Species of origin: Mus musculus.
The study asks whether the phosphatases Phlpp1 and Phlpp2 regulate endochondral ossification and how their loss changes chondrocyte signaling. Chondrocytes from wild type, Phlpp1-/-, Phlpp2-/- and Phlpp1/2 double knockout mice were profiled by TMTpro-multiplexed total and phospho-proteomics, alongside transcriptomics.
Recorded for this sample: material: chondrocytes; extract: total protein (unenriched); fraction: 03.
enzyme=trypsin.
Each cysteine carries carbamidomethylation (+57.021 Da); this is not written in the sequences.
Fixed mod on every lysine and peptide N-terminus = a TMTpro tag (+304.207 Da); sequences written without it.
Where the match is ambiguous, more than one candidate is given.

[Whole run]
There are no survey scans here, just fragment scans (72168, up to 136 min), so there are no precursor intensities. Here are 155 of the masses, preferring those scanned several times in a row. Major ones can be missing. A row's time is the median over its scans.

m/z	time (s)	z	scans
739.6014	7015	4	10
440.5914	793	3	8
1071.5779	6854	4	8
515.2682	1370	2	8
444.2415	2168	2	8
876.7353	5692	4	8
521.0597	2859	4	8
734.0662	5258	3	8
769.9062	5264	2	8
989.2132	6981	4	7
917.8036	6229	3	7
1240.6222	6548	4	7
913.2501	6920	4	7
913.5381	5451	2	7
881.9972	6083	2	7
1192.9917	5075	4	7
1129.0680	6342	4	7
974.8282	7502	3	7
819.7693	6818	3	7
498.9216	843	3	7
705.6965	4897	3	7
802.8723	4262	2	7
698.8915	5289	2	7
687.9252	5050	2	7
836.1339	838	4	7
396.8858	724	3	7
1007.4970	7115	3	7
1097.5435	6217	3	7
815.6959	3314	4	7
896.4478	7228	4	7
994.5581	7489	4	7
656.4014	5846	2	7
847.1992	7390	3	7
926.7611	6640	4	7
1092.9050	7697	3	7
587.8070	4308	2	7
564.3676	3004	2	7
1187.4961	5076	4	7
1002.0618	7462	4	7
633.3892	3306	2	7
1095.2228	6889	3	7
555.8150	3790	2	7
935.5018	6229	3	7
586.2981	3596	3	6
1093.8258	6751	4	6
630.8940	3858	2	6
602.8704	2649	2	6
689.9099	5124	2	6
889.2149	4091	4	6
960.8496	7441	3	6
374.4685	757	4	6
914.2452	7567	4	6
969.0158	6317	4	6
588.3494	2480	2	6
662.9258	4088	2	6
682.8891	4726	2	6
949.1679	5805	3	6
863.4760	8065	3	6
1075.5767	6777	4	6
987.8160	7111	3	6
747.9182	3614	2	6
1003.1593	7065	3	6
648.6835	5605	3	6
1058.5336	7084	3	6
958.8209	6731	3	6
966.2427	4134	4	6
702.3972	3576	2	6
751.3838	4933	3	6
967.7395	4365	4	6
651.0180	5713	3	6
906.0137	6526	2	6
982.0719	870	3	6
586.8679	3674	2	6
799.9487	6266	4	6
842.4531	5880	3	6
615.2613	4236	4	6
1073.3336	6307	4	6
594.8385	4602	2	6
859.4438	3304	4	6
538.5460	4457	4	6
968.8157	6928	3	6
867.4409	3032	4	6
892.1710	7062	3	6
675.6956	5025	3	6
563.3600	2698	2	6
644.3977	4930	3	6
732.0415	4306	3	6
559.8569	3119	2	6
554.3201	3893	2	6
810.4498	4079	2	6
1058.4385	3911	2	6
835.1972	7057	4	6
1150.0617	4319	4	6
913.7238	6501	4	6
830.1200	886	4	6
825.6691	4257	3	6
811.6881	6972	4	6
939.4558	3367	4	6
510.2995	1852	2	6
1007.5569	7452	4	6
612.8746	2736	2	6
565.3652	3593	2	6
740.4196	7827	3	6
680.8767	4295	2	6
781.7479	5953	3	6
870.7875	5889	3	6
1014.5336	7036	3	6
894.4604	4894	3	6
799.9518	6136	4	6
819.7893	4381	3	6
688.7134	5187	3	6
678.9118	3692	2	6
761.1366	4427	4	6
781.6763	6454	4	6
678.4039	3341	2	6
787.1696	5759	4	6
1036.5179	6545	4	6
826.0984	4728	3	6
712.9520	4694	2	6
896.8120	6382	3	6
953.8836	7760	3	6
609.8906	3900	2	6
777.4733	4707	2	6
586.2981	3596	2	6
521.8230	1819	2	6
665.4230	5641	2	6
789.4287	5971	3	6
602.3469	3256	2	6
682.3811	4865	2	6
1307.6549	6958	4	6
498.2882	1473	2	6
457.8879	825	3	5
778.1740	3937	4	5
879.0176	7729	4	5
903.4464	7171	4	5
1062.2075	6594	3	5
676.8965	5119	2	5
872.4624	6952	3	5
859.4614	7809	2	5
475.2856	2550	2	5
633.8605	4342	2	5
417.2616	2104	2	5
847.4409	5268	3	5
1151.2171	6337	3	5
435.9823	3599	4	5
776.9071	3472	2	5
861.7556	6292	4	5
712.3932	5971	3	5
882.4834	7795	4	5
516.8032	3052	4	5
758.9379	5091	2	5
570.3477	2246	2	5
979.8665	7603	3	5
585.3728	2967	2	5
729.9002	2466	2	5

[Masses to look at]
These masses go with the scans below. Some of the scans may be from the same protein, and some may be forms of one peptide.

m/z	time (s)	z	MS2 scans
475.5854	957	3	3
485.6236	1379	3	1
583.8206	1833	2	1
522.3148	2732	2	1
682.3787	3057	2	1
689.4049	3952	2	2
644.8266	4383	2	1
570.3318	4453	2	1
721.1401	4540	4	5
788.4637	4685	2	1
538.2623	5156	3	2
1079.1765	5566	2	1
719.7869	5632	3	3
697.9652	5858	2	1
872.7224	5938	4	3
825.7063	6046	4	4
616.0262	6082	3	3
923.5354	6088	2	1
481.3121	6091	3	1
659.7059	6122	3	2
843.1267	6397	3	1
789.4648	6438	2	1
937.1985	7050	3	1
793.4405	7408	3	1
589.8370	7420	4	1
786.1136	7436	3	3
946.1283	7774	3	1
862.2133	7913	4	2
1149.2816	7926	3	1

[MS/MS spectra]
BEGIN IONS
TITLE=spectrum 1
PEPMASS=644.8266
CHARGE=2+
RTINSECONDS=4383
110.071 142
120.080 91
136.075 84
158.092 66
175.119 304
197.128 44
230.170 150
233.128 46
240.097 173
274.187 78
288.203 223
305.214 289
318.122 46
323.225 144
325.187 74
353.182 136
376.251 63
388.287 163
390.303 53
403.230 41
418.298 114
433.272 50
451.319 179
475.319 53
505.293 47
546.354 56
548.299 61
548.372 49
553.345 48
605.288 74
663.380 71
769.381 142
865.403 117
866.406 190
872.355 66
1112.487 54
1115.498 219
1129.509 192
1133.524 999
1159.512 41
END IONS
Match: LGMGFGSCR
Probability: 98%
Alternatives: n/a
From: ADP-ribosylation factor GTPase-activating protein 3 (Arfgap3, Q9D8S3)
Matched peaks: 175.119 = y1, 418.298 = b1, 475.319 = b2, 663.380 = b4, 158.092 = y1-NH3, 318.122 = y2-NH3, 390.303 = a1, 120.080 = Imm-F, 305.214 = whole tag

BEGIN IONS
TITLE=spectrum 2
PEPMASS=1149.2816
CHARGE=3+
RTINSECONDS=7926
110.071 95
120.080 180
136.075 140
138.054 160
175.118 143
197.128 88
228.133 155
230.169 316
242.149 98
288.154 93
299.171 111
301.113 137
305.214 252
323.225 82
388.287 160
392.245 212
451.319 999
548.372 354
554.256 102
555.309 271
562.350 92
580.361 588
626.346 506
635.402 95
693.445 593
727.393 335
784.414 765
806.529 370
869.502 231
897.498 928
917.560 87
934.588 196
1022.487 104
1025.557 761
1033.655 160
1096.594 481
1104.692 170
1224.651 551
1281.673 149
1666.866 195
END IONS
Match: SYATGIQAQGGTNINDAMLMAVQLLEK
Probability: 99%
Alternatives: n/a
From: Inter-alpha-trypsin inhibitor heavy chain H4 (ITIH4, Q3T052, Bos taurus), a common contaminant
Matched peaks: 451.319 = y1, 580.361 = y2, 693.445 = y3, 806.529 = y4, 934.588 = y5, 1033.655 = y6, 1104.692 = y7, 392.245 = b1, 555.309 = b2, 626.346 = b3, 727.393 = b4, 784.414 = b5, 897.498 = b6, 1025.557 = b7, 1096.594 = b8, 1224.651 = b9, 1281.673 = b10, 1666.866 = b14, 562.350 = y2-H2O, 917.560 = y5-NH3, 869.502 = a6, 228.133 = internal NI, 242.149 = internal IQ, 299.171 = internal GIQ, 301.113 = internal NDA, 136.075 = Imm-Y, 305.214 = whole tag

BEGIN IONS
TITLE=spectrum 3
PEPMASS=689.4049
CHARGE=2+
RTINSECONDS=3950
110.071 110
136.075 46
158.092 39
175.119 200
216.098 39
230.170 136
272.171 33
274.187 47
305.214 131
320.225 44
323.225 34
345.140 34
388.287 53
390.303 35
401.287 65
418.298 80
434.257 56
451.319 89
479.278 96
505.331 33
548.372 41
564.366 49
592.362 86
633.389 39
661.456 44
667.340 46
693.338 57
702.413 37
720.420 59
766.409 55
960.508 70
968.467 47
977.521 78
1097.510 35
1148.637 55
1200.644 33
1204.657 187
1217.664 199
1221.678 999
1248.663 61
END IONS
Match: LSQSQEILR
Probability: 99%
Alternatives: n/a
From: V-type proton ATPase 116 kDa subunit a 2 (Atp6v0a2, P15920)
Matched peaks: 175.119 = y1, 401.287 = y3, 960.508 = y8, 418.298 = b1, 505.331 = b2, 633.389 = b3, 720.420 = b4, 977.521 = b6, 158.092 = y1-NH3, 702.413 = b4-H2O, 390.303 = a1, 345.140 = internal SQE, 305.214 = whole tag

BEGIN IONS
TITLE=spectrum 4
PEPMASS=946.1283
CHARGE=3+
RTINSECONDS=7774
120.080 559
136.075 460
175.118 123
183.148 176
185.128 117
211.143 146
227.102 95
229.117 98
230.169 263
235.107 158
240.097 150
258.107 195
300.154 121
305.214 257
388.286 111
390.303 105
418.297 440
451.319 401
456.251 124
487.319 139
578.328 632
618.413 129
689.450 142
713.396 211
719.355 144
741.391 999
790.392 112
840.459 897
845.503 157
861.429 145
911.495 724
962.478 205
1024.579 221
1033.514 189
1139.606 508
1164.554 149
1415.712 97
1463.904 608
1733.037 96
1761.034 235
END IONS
Match: none found

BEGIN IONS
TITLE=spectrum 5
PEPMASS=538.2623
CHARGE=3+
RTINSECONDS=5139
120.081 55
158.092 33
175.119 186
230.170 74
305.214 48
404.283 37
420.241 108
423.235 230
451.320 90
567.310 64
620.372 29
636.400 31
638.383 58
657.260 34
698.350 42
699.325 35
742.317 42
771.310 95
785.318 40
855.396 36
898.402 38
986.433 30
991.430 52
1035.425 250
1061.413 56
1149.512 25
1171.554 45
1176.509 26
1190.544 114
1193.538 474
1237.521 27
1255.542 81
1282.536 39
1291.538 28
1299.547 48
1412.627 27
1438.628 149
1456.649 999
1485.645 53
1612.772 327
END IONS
Match: DFMIQGGDFTR, carrying a sodium ion in place of a proton (+21.982 Da) at an undetermined site
Probability: 90%
Alternatives: n/a
From: Peptidyl-prolyl cis-trans isomerase B (Ppib, P24369)
Matched peaks: 175.119 = y1, 423.235 = y3, 1193.538 = y10, 420.241 = b1, 567.310 = b2, 698.350 = b3, 1190.544 = b8, 158.092 = y1-NH3, 657.260 = y6-NH3, 785.318 = y7-NH3, 898.402 = y8-NH3, 1176.509 = y10-NH3, 1612.772 = precursor, 120.081 = Imm-F, 305.214 = whole tag

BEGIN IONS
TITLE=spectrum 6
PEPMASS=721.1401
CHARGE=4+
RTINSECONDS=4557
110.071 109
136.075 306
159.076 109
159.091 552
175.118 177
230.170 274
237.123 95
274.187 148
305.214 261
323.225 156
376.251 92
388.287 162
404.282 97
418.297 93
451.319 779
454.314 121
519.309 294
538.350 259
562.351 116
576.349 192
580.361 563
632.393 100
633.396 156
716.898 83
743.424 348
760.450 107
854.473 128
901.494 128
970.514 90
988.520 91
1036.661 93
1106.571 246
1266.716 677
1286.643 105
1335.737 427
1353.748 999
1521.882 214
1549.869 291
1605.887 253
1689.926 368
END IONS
Match: AVKEDDSPVGTWSGTYEK
Probability: 99%
Alternatives: n/a
From: Placenta-expressed transcript 1 protein (Plet1, Q8VEN2)
Matched peaks: 451.319 = y1, 580.361 = y2, 743.424 = y3, 901.494 = y5, 988.520 = y6, 376.251 = b1, 454.314 = b3^2, 1036.661 = b4, 576.349 = b5^2, 1266.716 = b6, 1353.748 = b7, 1549.869 = b9, 854.473 = b11^2, 562.351 = y2-H2O, 970.514 = y6-H2O, 1335.737 = b7-H2O, 1689.926 = b11-H2O, 1521.882 = a9, 159.076 = internal GT, 136.075 = Imm-Y, 159.091 = Imm-W, 305.214 = whole tag

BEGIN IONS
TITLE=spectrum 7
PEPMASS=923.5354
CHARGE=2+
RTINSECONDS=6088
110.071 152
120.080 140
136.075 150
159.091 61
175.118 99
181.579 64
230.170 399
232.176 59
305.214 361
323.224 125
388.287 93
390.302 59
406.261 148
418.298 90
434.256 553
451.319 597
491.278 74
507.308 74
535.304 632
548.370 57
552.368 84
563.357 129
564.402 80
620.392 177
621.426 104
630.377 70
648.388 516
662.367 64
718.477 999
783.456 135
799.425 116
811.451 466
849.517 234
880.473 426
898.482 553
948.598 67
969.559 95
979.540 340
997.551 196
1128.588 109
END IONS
Match: ETLYSVMPGLK
Probability: 99%
Alternatives: n/a
From: Inter-alpha-trypsin inhibitor heavy chain H4 (ITIH4, Q3T052, Bos taurus), a common contaminant
Matched peaks: 451.319 = y1, 564.402 = y2, 621.426 = y3, 718.477 = y4, 849.517 = y5, 434.256 = b1, 535.304 = b2, 648.388 = b3, 811.451 = b4, 898.482 = b5, 997.551 = b6, 1128.588 = b7, 630.377 = b3-H2O, 880.473 = b5-H2O, 979.540 = b6-H2O, 406.261 = a1, 507.308 = a2, 620.392 = a3, 783.456 = a4, 969.559 = a6, 136.075 = Imm-Y, 305.214 = whole tag

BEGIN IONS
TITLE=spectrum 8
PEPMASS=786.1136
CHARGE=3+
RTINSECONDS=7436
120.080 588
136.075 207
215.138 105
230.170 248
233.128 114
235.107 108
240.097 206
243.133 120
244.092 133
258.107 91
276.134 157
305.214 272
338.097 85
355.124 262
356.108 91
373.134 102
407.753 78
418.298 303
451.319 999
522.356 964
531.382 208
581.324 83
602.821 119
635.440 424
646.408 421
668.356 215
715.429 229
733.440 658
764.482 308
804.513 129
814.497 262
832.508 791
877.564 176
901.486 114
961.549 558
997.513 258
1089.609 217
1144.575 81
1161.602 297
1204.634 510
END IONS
Match: LLDSVEQDFQLEIAK
Probability: 99%
Alternatives: n/a
From: Twinfilin-2 (Twf2, Q9Z0P5)
Matched peaks: 451.319 = y1, 522.356 = y2, 635.440 = y3, 764.482 = y4, 877.564 = y5, 418.298 = b1, 531.382 = b2, 646.408 = b3, 733.440 = b4, 832.508 = b5, 961.549 = b6, 1089.609 = b7, 1204.634 = b8, 715.429 = b4-H2O, 814.497 = b5-H2O, 804.513 = a5, 215.138 = internal LE-CO, 240.097 = internal EQ-H2O, 243.133 = internal LE, 244.092 = internal QD, 258.107 = internal EQ, 276.134 = internal FQ, 355.124 = internal EQD-H2O, 373.134 = internal EQD, 120.080 = Imm-F, 305.214 = whole tag

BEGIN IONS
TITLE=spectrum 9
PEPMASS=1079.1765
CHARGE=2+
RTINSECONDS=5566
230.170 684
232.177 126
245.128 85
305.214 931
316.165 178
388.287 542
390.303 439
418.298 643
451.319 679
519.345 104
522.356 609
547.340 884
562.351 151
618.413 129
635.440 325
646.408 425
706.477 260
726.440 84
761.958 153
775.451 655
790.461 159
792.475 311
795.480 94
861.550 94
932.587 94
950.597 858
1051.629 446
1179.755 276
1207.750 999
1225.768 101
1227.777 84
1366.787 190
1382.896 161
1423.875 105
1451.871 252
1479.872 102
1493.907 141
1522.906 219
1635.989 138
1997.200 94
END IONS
Match: IEVEKPFAIAK
Probability: 99%
Alternatives: n/a
From: Peptidyl-prolyl cis-trans isomerase B (Ppib, P24369)
Matched peaks: 451.319 = y1, 522.356 = y2, 635.440 = y3, 706.477 = y4, 950.597 = y6, 1382.896 = y7, 418.298 = b1, 547.340 = b2, 646.408 = b3, 775.451 = b4, 1207.750 = b5, 1451.871 = b7, 726.440 = b7^2, 1522.906 = b8, 761.958 = b8^2, 1635.989 = b9, 390.303 = a1, 519.345 = a2, 618.413 = a3, 1179.755 = a5, 1423.875 = a7, 245.128 = internal PF, 316.165 = internal PFA, 562.351 = internal EK, 790.461 = internal EVEK, 305.214 = whole tag

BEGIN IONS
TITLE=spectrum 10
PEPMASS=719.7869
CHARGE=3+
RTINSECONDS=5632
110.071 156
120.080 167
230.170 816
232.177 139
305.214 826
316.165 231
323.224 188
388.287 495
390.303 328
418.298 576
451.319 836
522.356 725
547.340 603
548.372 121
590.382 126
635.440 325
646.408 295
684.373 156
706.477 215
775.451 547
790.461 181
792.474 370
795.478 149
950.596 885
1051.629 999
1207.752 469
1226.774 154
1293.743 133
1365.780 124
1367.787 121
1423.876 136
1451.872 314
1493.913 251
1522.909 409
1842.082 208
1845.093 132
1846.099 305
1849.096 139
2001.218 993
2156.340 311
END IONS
Same neutral mass as scan 9, at another charge. Recurring here: scan 9's b5, b7, b8, y1, y2, y3, y4 and y6.
Match: IEVEKPFAIAK
Probability: 99%
Alternatives: n/a
From: Peptidyl-prolyl cis-trans isomerase B (Ppib, P24369)
Matched peaks: 451.319 = y1, 522.356 = y2, 635.440 = y3, 706.477 = y4, 950.596 = y6, 418.298 = b1, 547.340 = b2, 646.408 = b3, 775.451 = b4, 1207.752 = b5, 1451.872 = b7, 1522.909 = b8, 390.303 = a1, 1423.876 = a7, 316.165 = internal PFA, 790.461 = internal EVEK, 120.080 = Imm-F, 305.214 = whole tag

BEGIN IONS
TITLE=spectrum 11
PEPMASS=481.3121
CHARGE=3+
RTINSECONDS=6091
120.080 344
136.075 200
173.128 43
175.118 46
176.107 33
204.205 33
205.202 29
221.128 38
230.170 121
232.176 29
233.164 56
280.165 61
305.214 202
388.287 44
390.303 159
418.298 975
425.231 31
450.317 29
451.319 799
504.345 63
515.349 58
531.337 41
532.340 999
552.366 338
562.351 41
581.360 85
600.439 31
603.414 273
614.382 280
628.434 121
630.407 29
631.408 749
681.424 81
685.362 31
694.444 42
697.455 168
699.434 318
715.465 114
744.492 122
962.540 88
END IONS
Match: LPLSLYK
Probability: 99%
Alternatives: n/a
From: Nucleolar complex protein 4 homolog (Noc4l, Q8BHY2)
Matched peaks: 451.319 = y1, 614.382 = y2, 418.298 = b1, 515.349 = b2, 628.434 = b3, 715.465 = b4, 697.455 = b4-H2O, 390.303 = a1, 600.439 = a3, 136.075 = Imm-Y, 305.214 = whole tag

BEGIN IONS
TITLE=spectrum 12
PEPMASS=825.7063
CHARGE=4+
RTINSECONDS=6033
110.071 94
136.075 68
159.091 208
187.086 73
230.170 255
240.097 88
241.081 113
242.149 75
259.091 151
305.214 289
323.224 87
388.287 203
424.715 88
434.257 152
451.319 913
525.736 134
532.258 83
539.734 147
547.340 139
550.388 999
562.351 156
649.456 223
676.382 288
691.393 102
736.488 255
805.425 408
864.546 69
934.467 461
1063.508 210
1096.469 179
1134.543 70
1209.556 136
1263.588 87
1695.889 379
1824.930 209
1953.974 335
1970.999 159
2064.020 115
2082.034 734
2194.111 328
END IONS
Match: ELEEEEAEKEEQLLQQSVVK
Probability: 99%
Alternatives: n/a
From: Phosducin-like protein 3 (Pdcl3, Q8BVF2)
Matched peaks: 451.319 = y1, 550.388 = y2, 649.456 = y3, 736.488 = y4, 864.546 = y5, 434.257 = b1, 547.340 = b2, 676.382 = b3, 805.425 = b4, 934.467 = b5, 1063.508 = b6, 1134.543 = b7, 1263.588 = b8, 1695.889 = b9, 1824.930 = b10, 1953.974 = b11, 2082.034 = b12, 2064.020 = b12-H2O, 241.081 = internal EE-H2O, 242.149 = internal QL, 259.091 = internal EE, 562.351 = internal EK, 691.393 = internal EKE, 305.214 = whole tag

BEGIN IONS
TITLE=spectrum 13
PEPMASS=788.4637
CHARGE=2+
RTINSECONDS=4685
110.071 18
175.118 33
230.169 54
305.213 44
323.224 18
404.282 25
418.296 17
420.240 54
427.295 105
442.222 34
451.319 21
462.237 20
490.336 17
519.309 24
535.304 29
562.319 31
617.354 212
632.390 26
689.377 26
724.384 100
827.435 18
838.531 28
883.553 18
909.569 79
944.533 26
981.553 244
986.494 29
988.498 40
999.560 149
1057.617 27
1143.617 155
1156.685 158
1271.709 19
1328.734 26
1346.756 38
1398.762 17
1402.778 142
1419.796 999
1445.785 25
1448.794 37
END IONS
Match: DVIIVDSGK and a sodium ion in place of a proton (+21.982 Da), position not fixed by the fragments
Probability: 90%
Alternatives: n/a
From: Peptidyl-prolyl cis-trans isomerase B (Ppib, P24369)
Matched peaks: 451.319 = y1, 944.533 = y6, 1057.617 = y7, 1156.685 = y8, 420.240 = b1, 519.309 = b2, 632.390 = b3, 981.553 = b6, 305.213 = whole tag

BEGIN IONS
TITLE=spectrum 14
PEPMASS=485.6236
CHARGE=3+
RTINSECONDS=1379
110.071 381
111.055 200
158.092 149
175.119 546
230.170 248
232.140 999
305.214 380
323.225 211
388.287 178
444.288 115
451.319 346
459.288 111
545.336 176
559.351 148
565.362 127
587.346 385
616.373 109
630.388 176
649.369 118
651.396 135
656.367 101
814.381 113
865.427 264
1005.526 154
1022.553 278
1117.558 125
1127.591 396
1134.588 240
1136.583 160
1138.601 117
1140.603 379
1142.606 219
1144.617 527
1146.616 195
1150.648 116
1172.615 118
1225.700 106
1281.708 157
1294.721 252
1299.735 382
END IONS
Match: RTAQENK
Probability: 90%
Alternatives: n/a
From: Cyclin-dependent kinase inhibitor 1C (Cdkn1c, P49919)
Matched peaks: 451.319 = y1, 565.362 = y2, 545.336 = b2-NH3, 616.373 = b3-NH3, 305.214 = whole tag

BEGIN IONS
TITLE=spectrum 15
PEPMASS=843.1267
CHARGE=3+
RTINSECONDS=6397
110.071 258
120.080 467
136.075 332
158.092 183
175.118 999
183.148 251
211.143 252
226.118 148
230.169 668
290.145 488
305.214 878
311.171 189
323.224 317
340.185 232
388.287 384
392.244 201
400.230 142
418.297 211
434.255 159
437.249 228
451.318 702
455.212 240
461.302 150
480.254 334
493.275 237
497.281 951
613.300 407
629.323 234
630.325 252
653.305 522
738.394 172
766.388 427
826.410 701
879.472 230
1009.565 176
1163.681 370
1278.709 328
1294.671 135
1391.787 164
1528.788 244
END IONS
Match: GMCLLEQIDSFKPPQR
Probability: 99%
Alternatives: n/a
From: HBS1-like protein (Hbs1l, Q69ZS7)
Matched peaks: 175.118 = y1, 400.230 = y3, 497.281 = y4, 1163.681 = y7, 1278.709 = y8, 1391.787 = y9, 493.275 = b2, 653.305 = b3, 766.388 = b4, 879.472 = b5, 158.092 = y1-NH3, 480.254 = y4-NH3, 738.394 = a4, 120.080 = Imm-F, 305.214 = whole tag

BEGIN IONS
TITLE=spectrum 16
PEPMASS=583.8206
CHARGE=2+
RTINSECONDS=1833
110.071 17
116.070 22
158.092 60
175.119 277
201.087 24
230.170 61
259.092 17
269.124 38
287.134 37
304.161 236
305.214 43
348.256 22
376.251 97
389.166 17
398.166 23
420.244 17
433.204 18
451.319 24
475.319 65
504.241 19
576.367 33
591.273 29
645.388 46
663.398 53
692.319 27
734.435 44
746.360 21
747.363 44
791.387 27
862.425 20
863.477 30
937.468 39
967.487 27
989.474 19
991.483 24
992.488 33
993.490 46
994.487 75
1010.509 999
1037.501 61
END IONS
Match: AVTSAEER
Probability: 99%
Alternatives: n/a
From: A-kinase anchor protein 12 (Akap12, Q9WTQ5)
Matched peaks: 175.119 = y1, 304.161 = y2, 433.204 = y3, 504.241 = y4, 591.273 = y5, 692.319 = y6, 791.387 = y7, 376.251 = b1, 475.319 = b2, 576.367 = b3, 663.398 = b4, 734.435 = b5, 863.477 = b6, 158.092 = y1-NH3, 287.134 = y2-NH3, 645.388 = b4-H2O, 348.256 = a1, 389.166 = internal TSAE, 305.214 = whole tag

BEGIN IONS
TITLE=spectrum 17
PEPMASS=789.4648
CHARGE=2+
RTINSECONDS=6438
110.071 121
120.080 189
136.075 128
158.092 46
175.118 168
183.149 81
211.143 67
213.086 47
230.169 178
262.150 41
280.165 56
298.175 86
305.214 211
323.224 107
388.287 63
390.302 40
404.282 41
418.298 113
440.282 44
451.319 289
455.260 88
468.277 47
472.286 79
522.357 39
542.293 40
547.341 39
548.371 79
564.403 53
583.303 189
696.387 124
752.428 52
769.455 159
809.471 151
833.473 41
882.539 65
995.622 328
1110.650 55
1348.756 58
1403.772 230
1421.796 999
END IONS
Match: YDILPLSPLSR
Probability: 99%
Alternatives: n/a
From: CTD nuclear envelope phosphatase 1 (Ctdnep1, Q3TP92)
Matched peaks: 175.118 = y1, 262.150 = y2, 472.286 = y4, 280.165 = y5^2, 769.455 = y7, 882.539 = y8, 995.622 = y9, 1110.650 = y10, 468.277 = b1, 583.303 = b2, 696.387 = b3, 809.471 = b4, 158.092 = y1-NH3, 455.260 = y4-NH3, 542.293 = y5-NH3, 752.428 = y7-NH3, 440.282 = a1, 298.175 = internal PLS, 136.075 = Imm-Y, 305.214 = whole tag

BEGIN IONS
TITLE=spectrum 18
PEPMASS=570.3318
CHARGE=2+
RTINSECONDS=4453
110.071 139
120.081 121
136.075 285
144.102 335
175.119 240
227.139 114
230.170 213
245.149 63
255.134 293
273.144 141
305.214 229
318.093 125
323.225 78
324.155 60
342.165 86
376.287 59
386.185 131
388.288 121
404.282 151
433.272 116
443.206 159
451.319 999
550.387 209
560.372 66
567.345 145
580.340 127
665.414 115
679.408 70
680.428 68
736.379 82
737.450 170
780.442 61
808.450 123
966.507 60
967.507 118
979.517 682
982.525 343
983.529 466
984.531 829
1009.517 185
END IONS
Match: VYLGPMR
Probability: 99%
Alternatives: n/a
From: Inter-alpha-trypsin inhibitor heavy chain H4 (ITIH4, Q3T052, Bos taurus), a common contaminant
Matched peaks: 175.119 = y1, 736.379 = y6, 404.282 = b1, 567.345 = b2, 680.428 = b3, 737.450 = b4, 386.185 = y3-NH3, 443.206 = y4-NH3, 376.287 = a1, 136.075 = Imm-Y, 305.214 = whole tag

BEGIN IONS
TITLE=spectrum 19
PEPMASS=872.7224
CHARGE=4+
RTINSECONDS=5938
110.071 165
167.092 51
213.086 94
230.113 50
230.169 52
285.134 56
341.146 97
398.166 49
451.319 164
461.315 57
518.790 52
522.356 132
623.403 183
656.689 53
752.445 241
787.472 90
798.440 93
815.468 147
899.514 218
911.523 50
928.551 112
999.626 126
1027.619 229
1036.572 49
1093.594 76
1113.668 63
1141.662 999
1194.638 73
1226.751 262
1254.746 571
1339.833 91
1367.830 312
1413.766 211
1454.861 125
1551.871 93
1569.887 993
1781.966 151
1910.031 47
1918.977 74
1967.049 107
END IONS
Match: RPQELVNLLSDPDQGVEVTGHFETAK
Probability: 99%
Alternatives: n/a
From: Inter-alpha-trypsin inhibitor heavy chain H4 (ITIH4, Q3T052, Bos taurus), a common contaminant
Matched peaks: 451.319 = y1, 522.356 = y2, 623.403 = y3, 752.445 = y4, 899.514 = y5, 1036.572 = y6, 518.790 = y6^2, 1093.594 = y7, 1194.638 = y8, 1918.977 = y15, 461.315 = b1, 815.468 = b4, 928.551 = b5, 1027.619 = b6, 1141.662 = b7, 1254.746 = b8, 1367.830 = b9, 1454.861 = b10, 1569.887 = b11, 1781.966 = b13, 1910.031 = b14, 1967.049 = b15, 798.440 = b4-NH3, 911.523 = b5-NH3, 1551.871 = b11-H2O, 787.472 = a4, 999.626 = a6, 1113.668 = a7, 1226.751 = a8, 1339.833 = a9, 213.086 = internal DP, 285.134 = internal HF, 341.146 = internal PDQ, 398.166 = internal PDQG, 110.071 = Imm-H

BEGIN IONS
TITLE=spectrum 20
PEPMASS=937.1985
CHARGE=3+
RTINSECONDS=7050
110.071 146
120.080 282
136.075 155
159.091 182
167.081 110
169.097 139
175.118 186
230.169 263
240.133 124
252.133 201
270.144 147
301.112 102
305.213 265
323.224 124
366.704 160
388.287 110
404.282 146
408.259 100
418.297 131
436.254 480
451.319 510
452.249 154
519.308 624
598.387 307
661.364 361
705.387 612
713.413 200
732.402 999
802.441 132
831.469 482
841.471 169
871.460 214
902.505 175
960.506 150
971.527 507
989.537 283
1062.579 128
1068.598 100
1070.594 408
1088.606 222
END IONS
Match: MPAGAVASVPATVTLANLQDFK
Probability: 99%
Alternatives: n/a
From: Brother of CDO (Boc, Q6AZB0)
Matched peaks: 451.319 = y1, 598.387 = y2, 713.413 = y3, 841.471 = y4, 1068.598 = y6, 436.254 = b1, 661.364 = b4, 732.402 = b5, 831.469 = b6, 902.505 = b7, 989.537 = b8, 1088.606 = b9, 971.527 = b8-H2O, 1070.594 = b9-H2O, 408.259 = a1, 169.097 = internal PA, 252.133 = internal PAT-H2O, 270.144 = internal PAT, 120.080 = Imm-F, 305.213 = whole tag

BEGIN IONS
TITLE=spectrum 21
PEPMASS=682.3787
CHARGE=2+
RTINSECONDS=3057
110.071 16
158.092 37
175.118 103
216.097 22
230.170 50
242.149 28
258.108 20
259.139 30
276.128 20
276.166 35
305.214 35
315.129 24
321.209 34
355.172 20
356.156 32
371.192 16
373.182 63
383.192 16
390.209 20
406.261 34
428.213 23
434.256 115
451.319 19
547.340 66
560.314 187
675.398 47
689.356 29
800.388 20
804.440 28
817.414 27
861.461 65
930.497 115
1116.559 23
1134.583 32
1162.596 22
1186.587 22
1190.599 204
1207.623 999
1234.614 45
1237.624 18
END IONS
Match: EIQEGLNTR
Probability: 99%
Alternatives: n/a
From: V-type proton ATPase 116 kDa subunit a 2 (Atp6v0a2, P15920)
Matched peaks: 175.118 = y1, 276.166 = y2, 390.209 = y3, 560.314 = y5, 689.356 = y6, 817.414 = y7, 930.497 = y8, 434.256 = b1, 547.340 = b2, 675.398 = b3, 804.440 = b4, 861.461 = b5, 158.092 = y1-NH3, 259.139 = y2-NH3, 373.182 = y3-NH3, 800.388 = y7-NH3, 406.261 = a1, 315.129 = internal QEG, 371.192 = internal IQE, 428.213 = internal IQEG, 305.214 = whole tag

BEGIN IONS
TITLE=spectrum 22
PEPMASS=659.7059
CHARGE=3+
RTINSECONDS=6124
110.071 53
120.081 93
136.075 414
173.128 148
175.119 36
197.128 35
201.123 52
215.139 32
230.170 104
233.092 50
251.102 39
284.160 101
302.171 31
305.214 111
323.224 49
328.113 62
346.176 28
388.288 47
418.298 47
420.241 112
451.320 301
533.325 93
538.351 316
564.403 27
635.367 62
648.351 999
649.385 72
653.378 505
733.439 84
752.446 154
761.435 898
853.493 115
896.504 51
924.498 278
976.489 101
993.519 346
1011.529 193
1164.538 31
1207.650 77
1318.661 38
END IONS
Match: DIDIYSLTVDSK
Probability: 99%
Alternatives: n/a
From: Inter-alpha-trypsin inhibitor heavy chain H4 (ITIH4, Q3T052, Bos taurus), a common contaminant
Matched peaks: 451.320 = y1, 538.351 = y2, 653.378 = y3, 752.446 = y4, 853.493 = y5, 420.241 = b1, 533.325 = b2, 648.351 = b3, 761.435 = b4, 924.498 = b5, 1011.529 = b6, 635.367 = y3-H2O, 993.519 = b6-H2O, 1207.650 = b8-H2O, 733.439 = a4, 896.504 = a5, 173.128 = internal SL-CO, 197.128 = internal LT-H2O, 201.123 = internal SL, 215.139 = internal LT, 233.092 = internal YS-H2O, 251.102 = internal YS, 284.160 = internal SLT-H2O, 302.171 = internal SLT, 136.075 = Imm-Y, 305.214 = whole tag

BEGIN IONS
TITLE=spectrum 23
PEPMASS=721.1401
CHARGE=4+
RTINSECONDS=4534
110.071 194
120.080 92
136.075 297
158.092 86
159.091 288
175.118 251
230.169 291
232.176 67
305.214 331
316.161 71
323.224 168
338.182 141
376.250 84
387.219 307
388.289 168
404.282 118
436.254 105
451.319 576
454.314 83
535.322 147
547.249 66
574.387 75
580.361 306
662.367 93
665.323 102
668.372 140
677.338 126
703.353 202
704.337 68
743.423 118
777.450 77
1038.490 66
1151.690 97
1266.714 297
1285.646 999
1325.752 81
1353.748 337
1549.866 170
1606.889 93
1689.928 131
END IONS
The same precursor as scan 6 and at about the same time. The peaks in common include scan 6's b1, b3^2, b6, b7, b9, y1, y2 and y3.
Match: AVKEDDSPVGTWSGTYEK
Probability: 99%
Alternatives: n/a
From: Placenta-expressed transcript 1 protein (Plet1, Q8VEN2)
Matched peaks: 451.319 = y1, 580.361 = y2, 743.423 = y3, 376.250 = b1, 454.314 = b3^2, 1151.690 = b5, 1266.714 = b6, 1353.748 = b7, 1549.866 = b9, 1606.889 = b10, 668.372 = b7-H2O^2, 1689.928 = b11-H2O, 1325.752 = a7, 136.075 = Imm-Y, 159.091 = Imm-W, 305.214 = whole tag

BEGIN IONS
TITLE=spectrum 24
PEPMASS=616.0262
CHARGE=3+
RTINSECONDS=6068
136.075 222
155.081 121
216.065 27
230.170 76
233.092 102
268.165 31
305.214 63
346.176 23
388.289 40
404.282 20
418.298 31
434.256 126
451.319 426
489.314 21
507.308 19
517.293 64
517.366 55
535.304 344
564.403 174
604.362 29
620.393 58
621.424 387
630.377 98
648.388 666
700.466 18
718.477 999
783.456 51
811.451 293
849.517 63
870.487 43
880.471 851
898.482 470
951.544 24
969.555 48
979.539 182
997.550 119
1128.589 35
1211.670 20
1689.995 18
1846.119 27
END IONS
The same neutral mass as scan 7, at another charge and at about the same time. The peaks in common include scan 7's b5, b6, b7, y1, y2, y3, y4 and y5.
Match: ETLYSVMPGLK
Probability: 99%
Alternatives: n/a
From: Inter-alpha-trypsin inhibitor heavy chain H4 (ITIH4, Q3T052, Bos taurus), a common contaminant
Matched peaks: 451.319 = y1, 564.403 = y2, 621.424 = y3, 718.477 = y4, 849.517 = y5, 434.256 = b1, 535.304 = b2, 648.388 = b3, 811.451 = b4, 898.482 = b5, 997.550 = b6, 1128.589 = b7, 700.466 = y4-H2O, 517.293 = b2-H2O, 630.377 = b3-H2O, 880.471 = b5-H2O, 979.539 = b6-H2O, 507.308 = a2, 620.393 = a3, 783.456 = a4, 870.487 = a5, 969.555 = a6, 155.081 = internal PG, 268.165 = internal PGL, 136.075 = Imm-Y, 305.214 = whole tag

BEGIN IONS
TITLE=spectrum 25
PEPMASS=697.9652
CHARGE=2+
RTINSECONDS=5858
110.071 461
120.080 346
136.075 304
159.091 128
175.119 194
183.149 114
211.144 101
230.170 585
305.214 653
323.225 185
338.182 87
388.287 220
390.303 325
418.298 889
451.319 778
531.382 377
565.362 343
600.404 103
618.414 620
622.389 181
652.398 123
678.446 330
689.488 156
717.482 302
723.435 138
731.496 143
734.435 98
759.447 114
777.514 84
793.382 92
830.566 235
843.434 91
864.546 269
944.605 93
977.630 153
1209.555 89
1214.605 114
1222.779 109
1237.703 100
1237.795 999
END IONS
Match: LISVLNK
Probability: 99%
Alternatives: n/a
From: HBS1-like protein (Hbs1l, Q69ZS7)
Matched peaks: 451.319 = y1, 565.362 = y2, 678.446 = y3, 777.514 = y4, 864.546 = y5, 977.630 = y6, 418.298 = b1, 531.382 = b2, 618.414 = b3, 717.482 = b4, 830.566 = b5, 944.605 = b6, 600.404 = b3-H2O, 390.303 = a1, 689.488 = a4, 305.214 = whole tag

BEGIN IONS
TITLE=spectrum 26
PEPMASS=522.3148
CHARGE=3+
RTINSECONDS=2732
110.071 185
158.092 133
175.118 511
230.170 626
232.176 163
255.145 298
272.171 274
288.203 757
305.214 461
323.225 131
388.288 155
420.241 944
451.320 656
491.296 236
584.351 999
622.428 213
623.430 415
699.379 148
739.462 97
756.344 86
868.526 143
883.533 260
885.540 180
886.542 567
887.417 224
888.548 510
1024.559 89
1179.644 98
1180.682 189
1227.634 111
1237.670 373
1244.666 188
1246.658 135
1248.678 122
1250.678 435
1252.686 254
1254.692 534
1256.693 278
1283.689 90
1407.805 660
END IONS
Match: KEDAQLPR
Probability: 99%
Alternatives: n/a
From: Stromal membrane-associated protein 2 (Smap2, Q7TN29)
Matched peaks: 175.118 = y1, 272.171 = y2, 584.351 = y5, 699.379 = y6, 491.296 = b3^2, 1180.682 = b5, 158.092 = y1-NH3, 255.145 = y2-NH3, 305.214 = whole tag

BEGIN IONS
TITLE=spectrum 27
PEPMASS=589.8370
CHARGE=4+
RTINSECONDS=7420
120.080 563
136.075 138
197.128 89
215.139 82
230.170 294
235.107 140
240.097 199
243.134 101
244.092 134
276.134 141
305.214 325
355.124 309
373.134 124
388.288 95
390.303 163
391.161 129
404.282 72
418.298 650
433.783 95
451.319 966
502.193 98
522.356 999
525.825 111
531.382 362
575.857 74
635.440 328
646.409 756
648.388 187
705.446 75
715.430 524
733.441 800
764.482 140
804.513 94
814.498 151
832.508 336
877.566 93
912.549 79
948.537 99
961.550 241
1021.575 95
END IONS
The same neutral mass as scan 8, in a different charge state and at about the same time. Shared peaks include that scan's b4, b5, b6, y1, y2, y3, y4 and y5.
Match: LLDSVEQDFQLEIAK
Probability: 99%
Alternatives: n/a
From: Twinfilin-2 (Twf2, Q9Z0P5)
Matched peaks: 451.319 = y1, 522.356 = y2, 635.440 = y3, 764.482 = y4, 877.566 = y5, 418.298 = b1, 531.382 = b2, 646.409 = b3, 733.441 = b4, 832.508 = b5, 961.550 = b6, 715.430 = b4-H2O, 814.498 = b5-H2O, 390.303 = a1, 705.446 = a4, 804.513 = a5, 215.139 = internal LE-CO, 243.134 = internal LE, 244.092 = internal QD, 276.134 = internal FQ, 355.124 = internal EQD-H2O, 373.134 = internal EQD, 391.161 = internal QDF, 120.080 = Imm-F, 305.214 = whole tag

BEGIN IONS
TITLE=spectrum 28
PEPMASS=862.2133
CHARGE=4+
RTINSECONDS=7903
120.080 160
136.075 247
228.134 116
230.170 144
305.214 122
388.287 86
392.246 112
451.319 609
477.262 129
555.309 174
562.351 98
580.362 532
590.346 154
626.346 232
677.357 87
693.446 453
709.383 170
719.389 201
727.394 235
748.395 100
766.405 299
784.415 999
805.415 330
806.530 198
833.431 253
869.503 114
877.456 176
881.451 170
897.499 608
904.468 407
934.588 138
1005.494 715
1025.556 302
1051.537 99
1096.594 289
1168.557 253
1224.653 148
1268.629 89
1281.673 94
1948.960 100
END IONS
Same neutral mass as scan 2, in a different charge state and at about the same time. Recurring here: that scan's b8, b9, b10, y1, y2, y3, y4 and y5.
Match: SYATGIQAQGGTNINDAMLMAVQLLEK
Probability: 99%
Alternatives: n/a
From: Inter-alpha-trypsin inhibitor heavy chain H4 (ITIH4, Q3T052, Bos taurus), a common contaminant
Matched peaks: 451.319 = y1, 580.362 = y2, 693.446 = y3, 806.530 = y4, 934.588 = y5, 392.246 = b1, 555.309 = b2, 626.346 = b3, 727.394 = b4, 784.415 = b5, 897.499 = b6, 1025.556 = b7, 1096.594 = b8, 1224.653 = b9, 1281.673 = b10, 562.351 = y2-H2O, 709.383 = b4-H2O, 766.405 = b5-H2O, 1948.960 = b17-H2O, 869.503 = a6, 228.134 = internal NI, 136.075 = Imm-Y, 305.214 = whole tag

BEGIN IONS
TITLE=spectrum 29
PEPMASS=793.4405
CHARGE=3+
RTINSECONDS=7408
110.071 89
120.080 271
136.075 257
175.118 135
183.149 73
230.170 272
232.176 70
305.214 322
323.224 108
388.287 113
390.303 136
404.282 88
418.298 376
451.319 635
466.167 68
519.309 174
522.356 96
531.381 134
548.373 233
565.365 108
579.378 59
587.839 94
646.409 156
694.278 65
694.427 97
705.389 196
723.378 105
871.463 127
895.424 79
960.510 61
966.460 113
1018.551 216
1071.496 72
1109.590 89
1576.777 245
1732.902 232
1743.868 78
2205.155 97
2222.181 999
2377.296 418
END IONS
Match: LLDSVEQDFQLEIAK with a sodium ion in place of a proton (+21.982 Da); the site is not settled
Probability: 40%
Alternatives: n/a
From: Twinfilin-2 (Twf2, Q9Z0P5), if the peptide is right
Matched peaks: 451.319 = y1, 522.356 = y2, 1732.902 = y12, 418.298 = b1, 531.381 = b2, 646.409 = b3, 1743.868 = b12, 390.303 = a1, 120.080 = Imm-F, 305.214 = whole tag

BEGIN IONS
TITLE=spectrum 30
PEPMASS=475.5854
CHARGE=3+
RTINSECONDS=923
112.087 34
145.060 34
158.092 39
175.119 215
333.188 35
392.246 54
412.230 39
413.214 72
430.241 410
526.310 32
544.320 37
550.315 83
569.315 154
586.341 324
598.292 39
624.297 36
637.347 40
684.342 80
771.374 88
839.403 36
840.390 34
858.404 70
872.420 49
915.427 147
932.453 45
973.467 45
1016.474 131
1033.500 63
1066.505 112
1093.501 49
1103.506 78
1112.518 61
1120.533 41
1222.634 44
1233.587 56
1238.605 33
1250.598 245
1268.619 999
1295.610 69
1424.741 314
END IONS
Match: STGSSDRPSAR
Probability: 99%
Alternatives: n/a
From: ADP-ribosylation factor GTPase-activating protein 3 (Arfgap3, Q9D8S3)
Matched peaks: 175.119 = y1, 333.188 = y3, 430.241 = y4, 586.341 = y5, 932.453 = y9, 1033.500 = y10, 392.246 = b1, 550.315 = b3, 637.347 = b4, 839.403 = b6, 158.092 = y1-NH3, 412.230 = y4-H2O, 413.214 = y4-NH3, 569.315 = y5-NH3, 684.342 = y6-NH3, 771.374 = y7-NH3, 858.404 = y8-NH3, 915.427 = y9-NH3, 1016.474 = y10-NH3, 1424.741 = precursor, 145.060 = internal GS, 112.087 = Imm-R-NH3

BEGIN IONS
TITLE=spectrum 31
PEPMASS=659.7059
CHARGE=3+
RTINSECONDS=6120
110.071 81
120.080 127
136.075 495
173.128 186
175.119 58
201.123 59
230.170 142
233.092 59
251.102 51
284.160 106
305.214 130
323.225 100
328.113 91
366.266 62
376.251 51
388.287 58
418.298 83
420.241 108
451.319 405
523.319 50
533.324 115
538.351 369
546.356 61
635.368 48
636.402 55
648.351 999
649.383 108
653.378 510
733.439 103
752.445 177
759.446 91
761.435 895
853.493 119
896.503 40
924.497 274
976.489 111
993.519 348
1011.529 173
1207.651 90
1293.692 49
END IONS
The same precursor as scan 22 and at about the same time. The peaks in common include that scan's b4, b5, b6, y1, y2, y3, y4 and y5.
Match: DIDIYSLTVDSK
Probability: 99%
Alternatives: n/a
From: Inter-alpha-trypsin inhibitor heavy chain H4 (ITIH4, Q3T052, Bos taurus), a common contaminant
Matched peaks: 451.319 = y1, 538.351 = y2, 653.378 = y3, 752.445 = y4, 853.493 = y5, 420.241 = b1, 533.324 = b2, 648.351 = b3, 761.435 = b4, 924.497 = b5, 1011.529 = b6, 635.368 = y3-H2O, 993.519 = b6-H2O, 1207.651 = b8-H2O, 733.439 = a4, 896.503 = a5, 173.128 = internal SL-CO, 201.123 = internal SL, 233.092 = internal YS-H2O, 251.102 = internal YS, 136.075 = Imm-Y, 305.214 = whole tag

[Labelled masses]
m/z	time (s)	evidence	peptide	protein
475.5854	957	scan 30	STGSSDRPSAR	Arfgap3
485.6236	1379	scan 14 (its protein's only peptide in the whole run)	RTAQENK	Cdkn1c (rests on one peptide)
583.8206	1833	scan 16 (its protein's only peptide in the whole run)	AVTSAEER	Akap12 (rests on one peptide)
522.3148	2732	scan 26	KEDAQLPR	Smap2
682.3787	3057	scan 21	EIQEGLNTR	Atp6v0a2
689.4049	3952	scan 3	LSQSQEILR	Atp6v0a2
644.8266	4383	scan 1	LGMGFGSCR	Arfgap3
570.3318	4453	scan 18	VYLGPMR	ITIH4 of Bos taurus, a contaminant
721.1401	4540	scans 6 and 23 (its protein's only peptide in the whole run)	AVKEDDSPVGTWSGTYEK	Plet1 (rests on one peptide)
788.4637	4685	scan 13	DVIIVDSGK + a sodium ion in place of a proton (+21.982 Da) (site open)	Ppib
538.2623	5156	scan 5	DFMIQGGDFTR with a sodium ion in place of a proton (+21.982 Da); the site is not settled	Ppib
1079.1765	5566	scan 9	IEVEKPFAIAK	Ppib
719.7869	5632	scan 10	IEVEKPFAIAK	Ppib
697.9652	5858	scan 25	LISVLNK	Hbs1l
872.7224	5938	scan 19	RPQELVNLLSDPDQGVEVTGHFETAK	ITIH4 of Bos taurus, a contaminant
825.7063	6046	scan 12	ELEEEEAEKEEQLLQQSVVK	Pdcl3
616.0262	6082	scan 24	ETLYSVMPGLK	ITIH4 of Bos taurus, a contaminant
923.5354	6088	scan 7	ETLYSVMPGLK	ITIH4 of Bos taurus, a contaminant
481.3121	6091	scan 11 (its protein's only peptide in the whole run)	LPLSLYK	Noc4l (rests on one peptide)
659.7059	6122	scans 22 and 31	DIDIYSLTVDSK	ITIH4 of Bos taurus, a contaminant
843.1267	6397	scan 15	GMCLLEQIDSFKPPQR	Hbs1l
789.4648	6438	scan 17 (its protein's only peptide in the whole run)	YDILPLSPLSR	Ctdnep1 (rests on one peptide)
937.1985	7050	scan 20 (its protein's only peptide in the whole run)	MPAGAVASVPATVTLANLQDFK	Boc (rests on one peptide)
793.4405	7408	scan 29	LLDSVEQDFQLEIAK, carrying a sodium ion in place of a proton (+21.982 Da) at an undetermined site (only a guess)	Twf2, if the peptide is right
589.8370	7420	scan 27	LLDSVEQDFQLEIAK	Twf2
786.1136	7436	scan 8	LLDSVEQDFQLEIAK	Twf2
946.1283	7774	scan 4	not assigned	-
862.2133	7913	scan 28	SYATGIQAQGGTNINDAMLMAVQLLEK	ITIH4 of Bos taurus, a contaminant
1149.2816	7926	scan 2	SYATGIQAQGGTNINDAMLMAVQLLEK	ITIH4 of Bos taurus, a contaminant

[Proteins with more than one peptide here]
- Scans 1 and 30: 2 peptides of ADP-ribosylation factor GTPase-activating protein 3 (Arfgap3, Q9D8S3). These scans cover residues 305-313 and 400-410 of its 523 residues.
- Scans 2, 7, 18, 19, 22, 24, 28 and 31: 5 peptides of Inter-alpha-trypsin inhibitor heavy chain H4 (ITIH4, Q3T052, Bos taurus), a common contaminant. These scans cover residues 33-44, 340-366, 619-625, 738-763 and 802-812 of its 916 residues.
- Scans 3 and 21: 2 peptides of V-type proton ATPase 116 kDa subunit a 2 (Atp6v0a2, P15920). These scans cover residues 261-269 and 437-445 of its 856 residues.
- Scans 5, 9, 10 and 13: 3 peptides of Peptidyl-prolyl cis-trans isomerase B (Ppib, P24369). These scans cover residues 99-109 and 196-215 of its 216 residues.
- Scans 15 and 25: 2 peptides of HBS1-like protein (Hbs1l, Q69ZS7). These scans cover residues 465-480 and 614-620 of its 682 residues.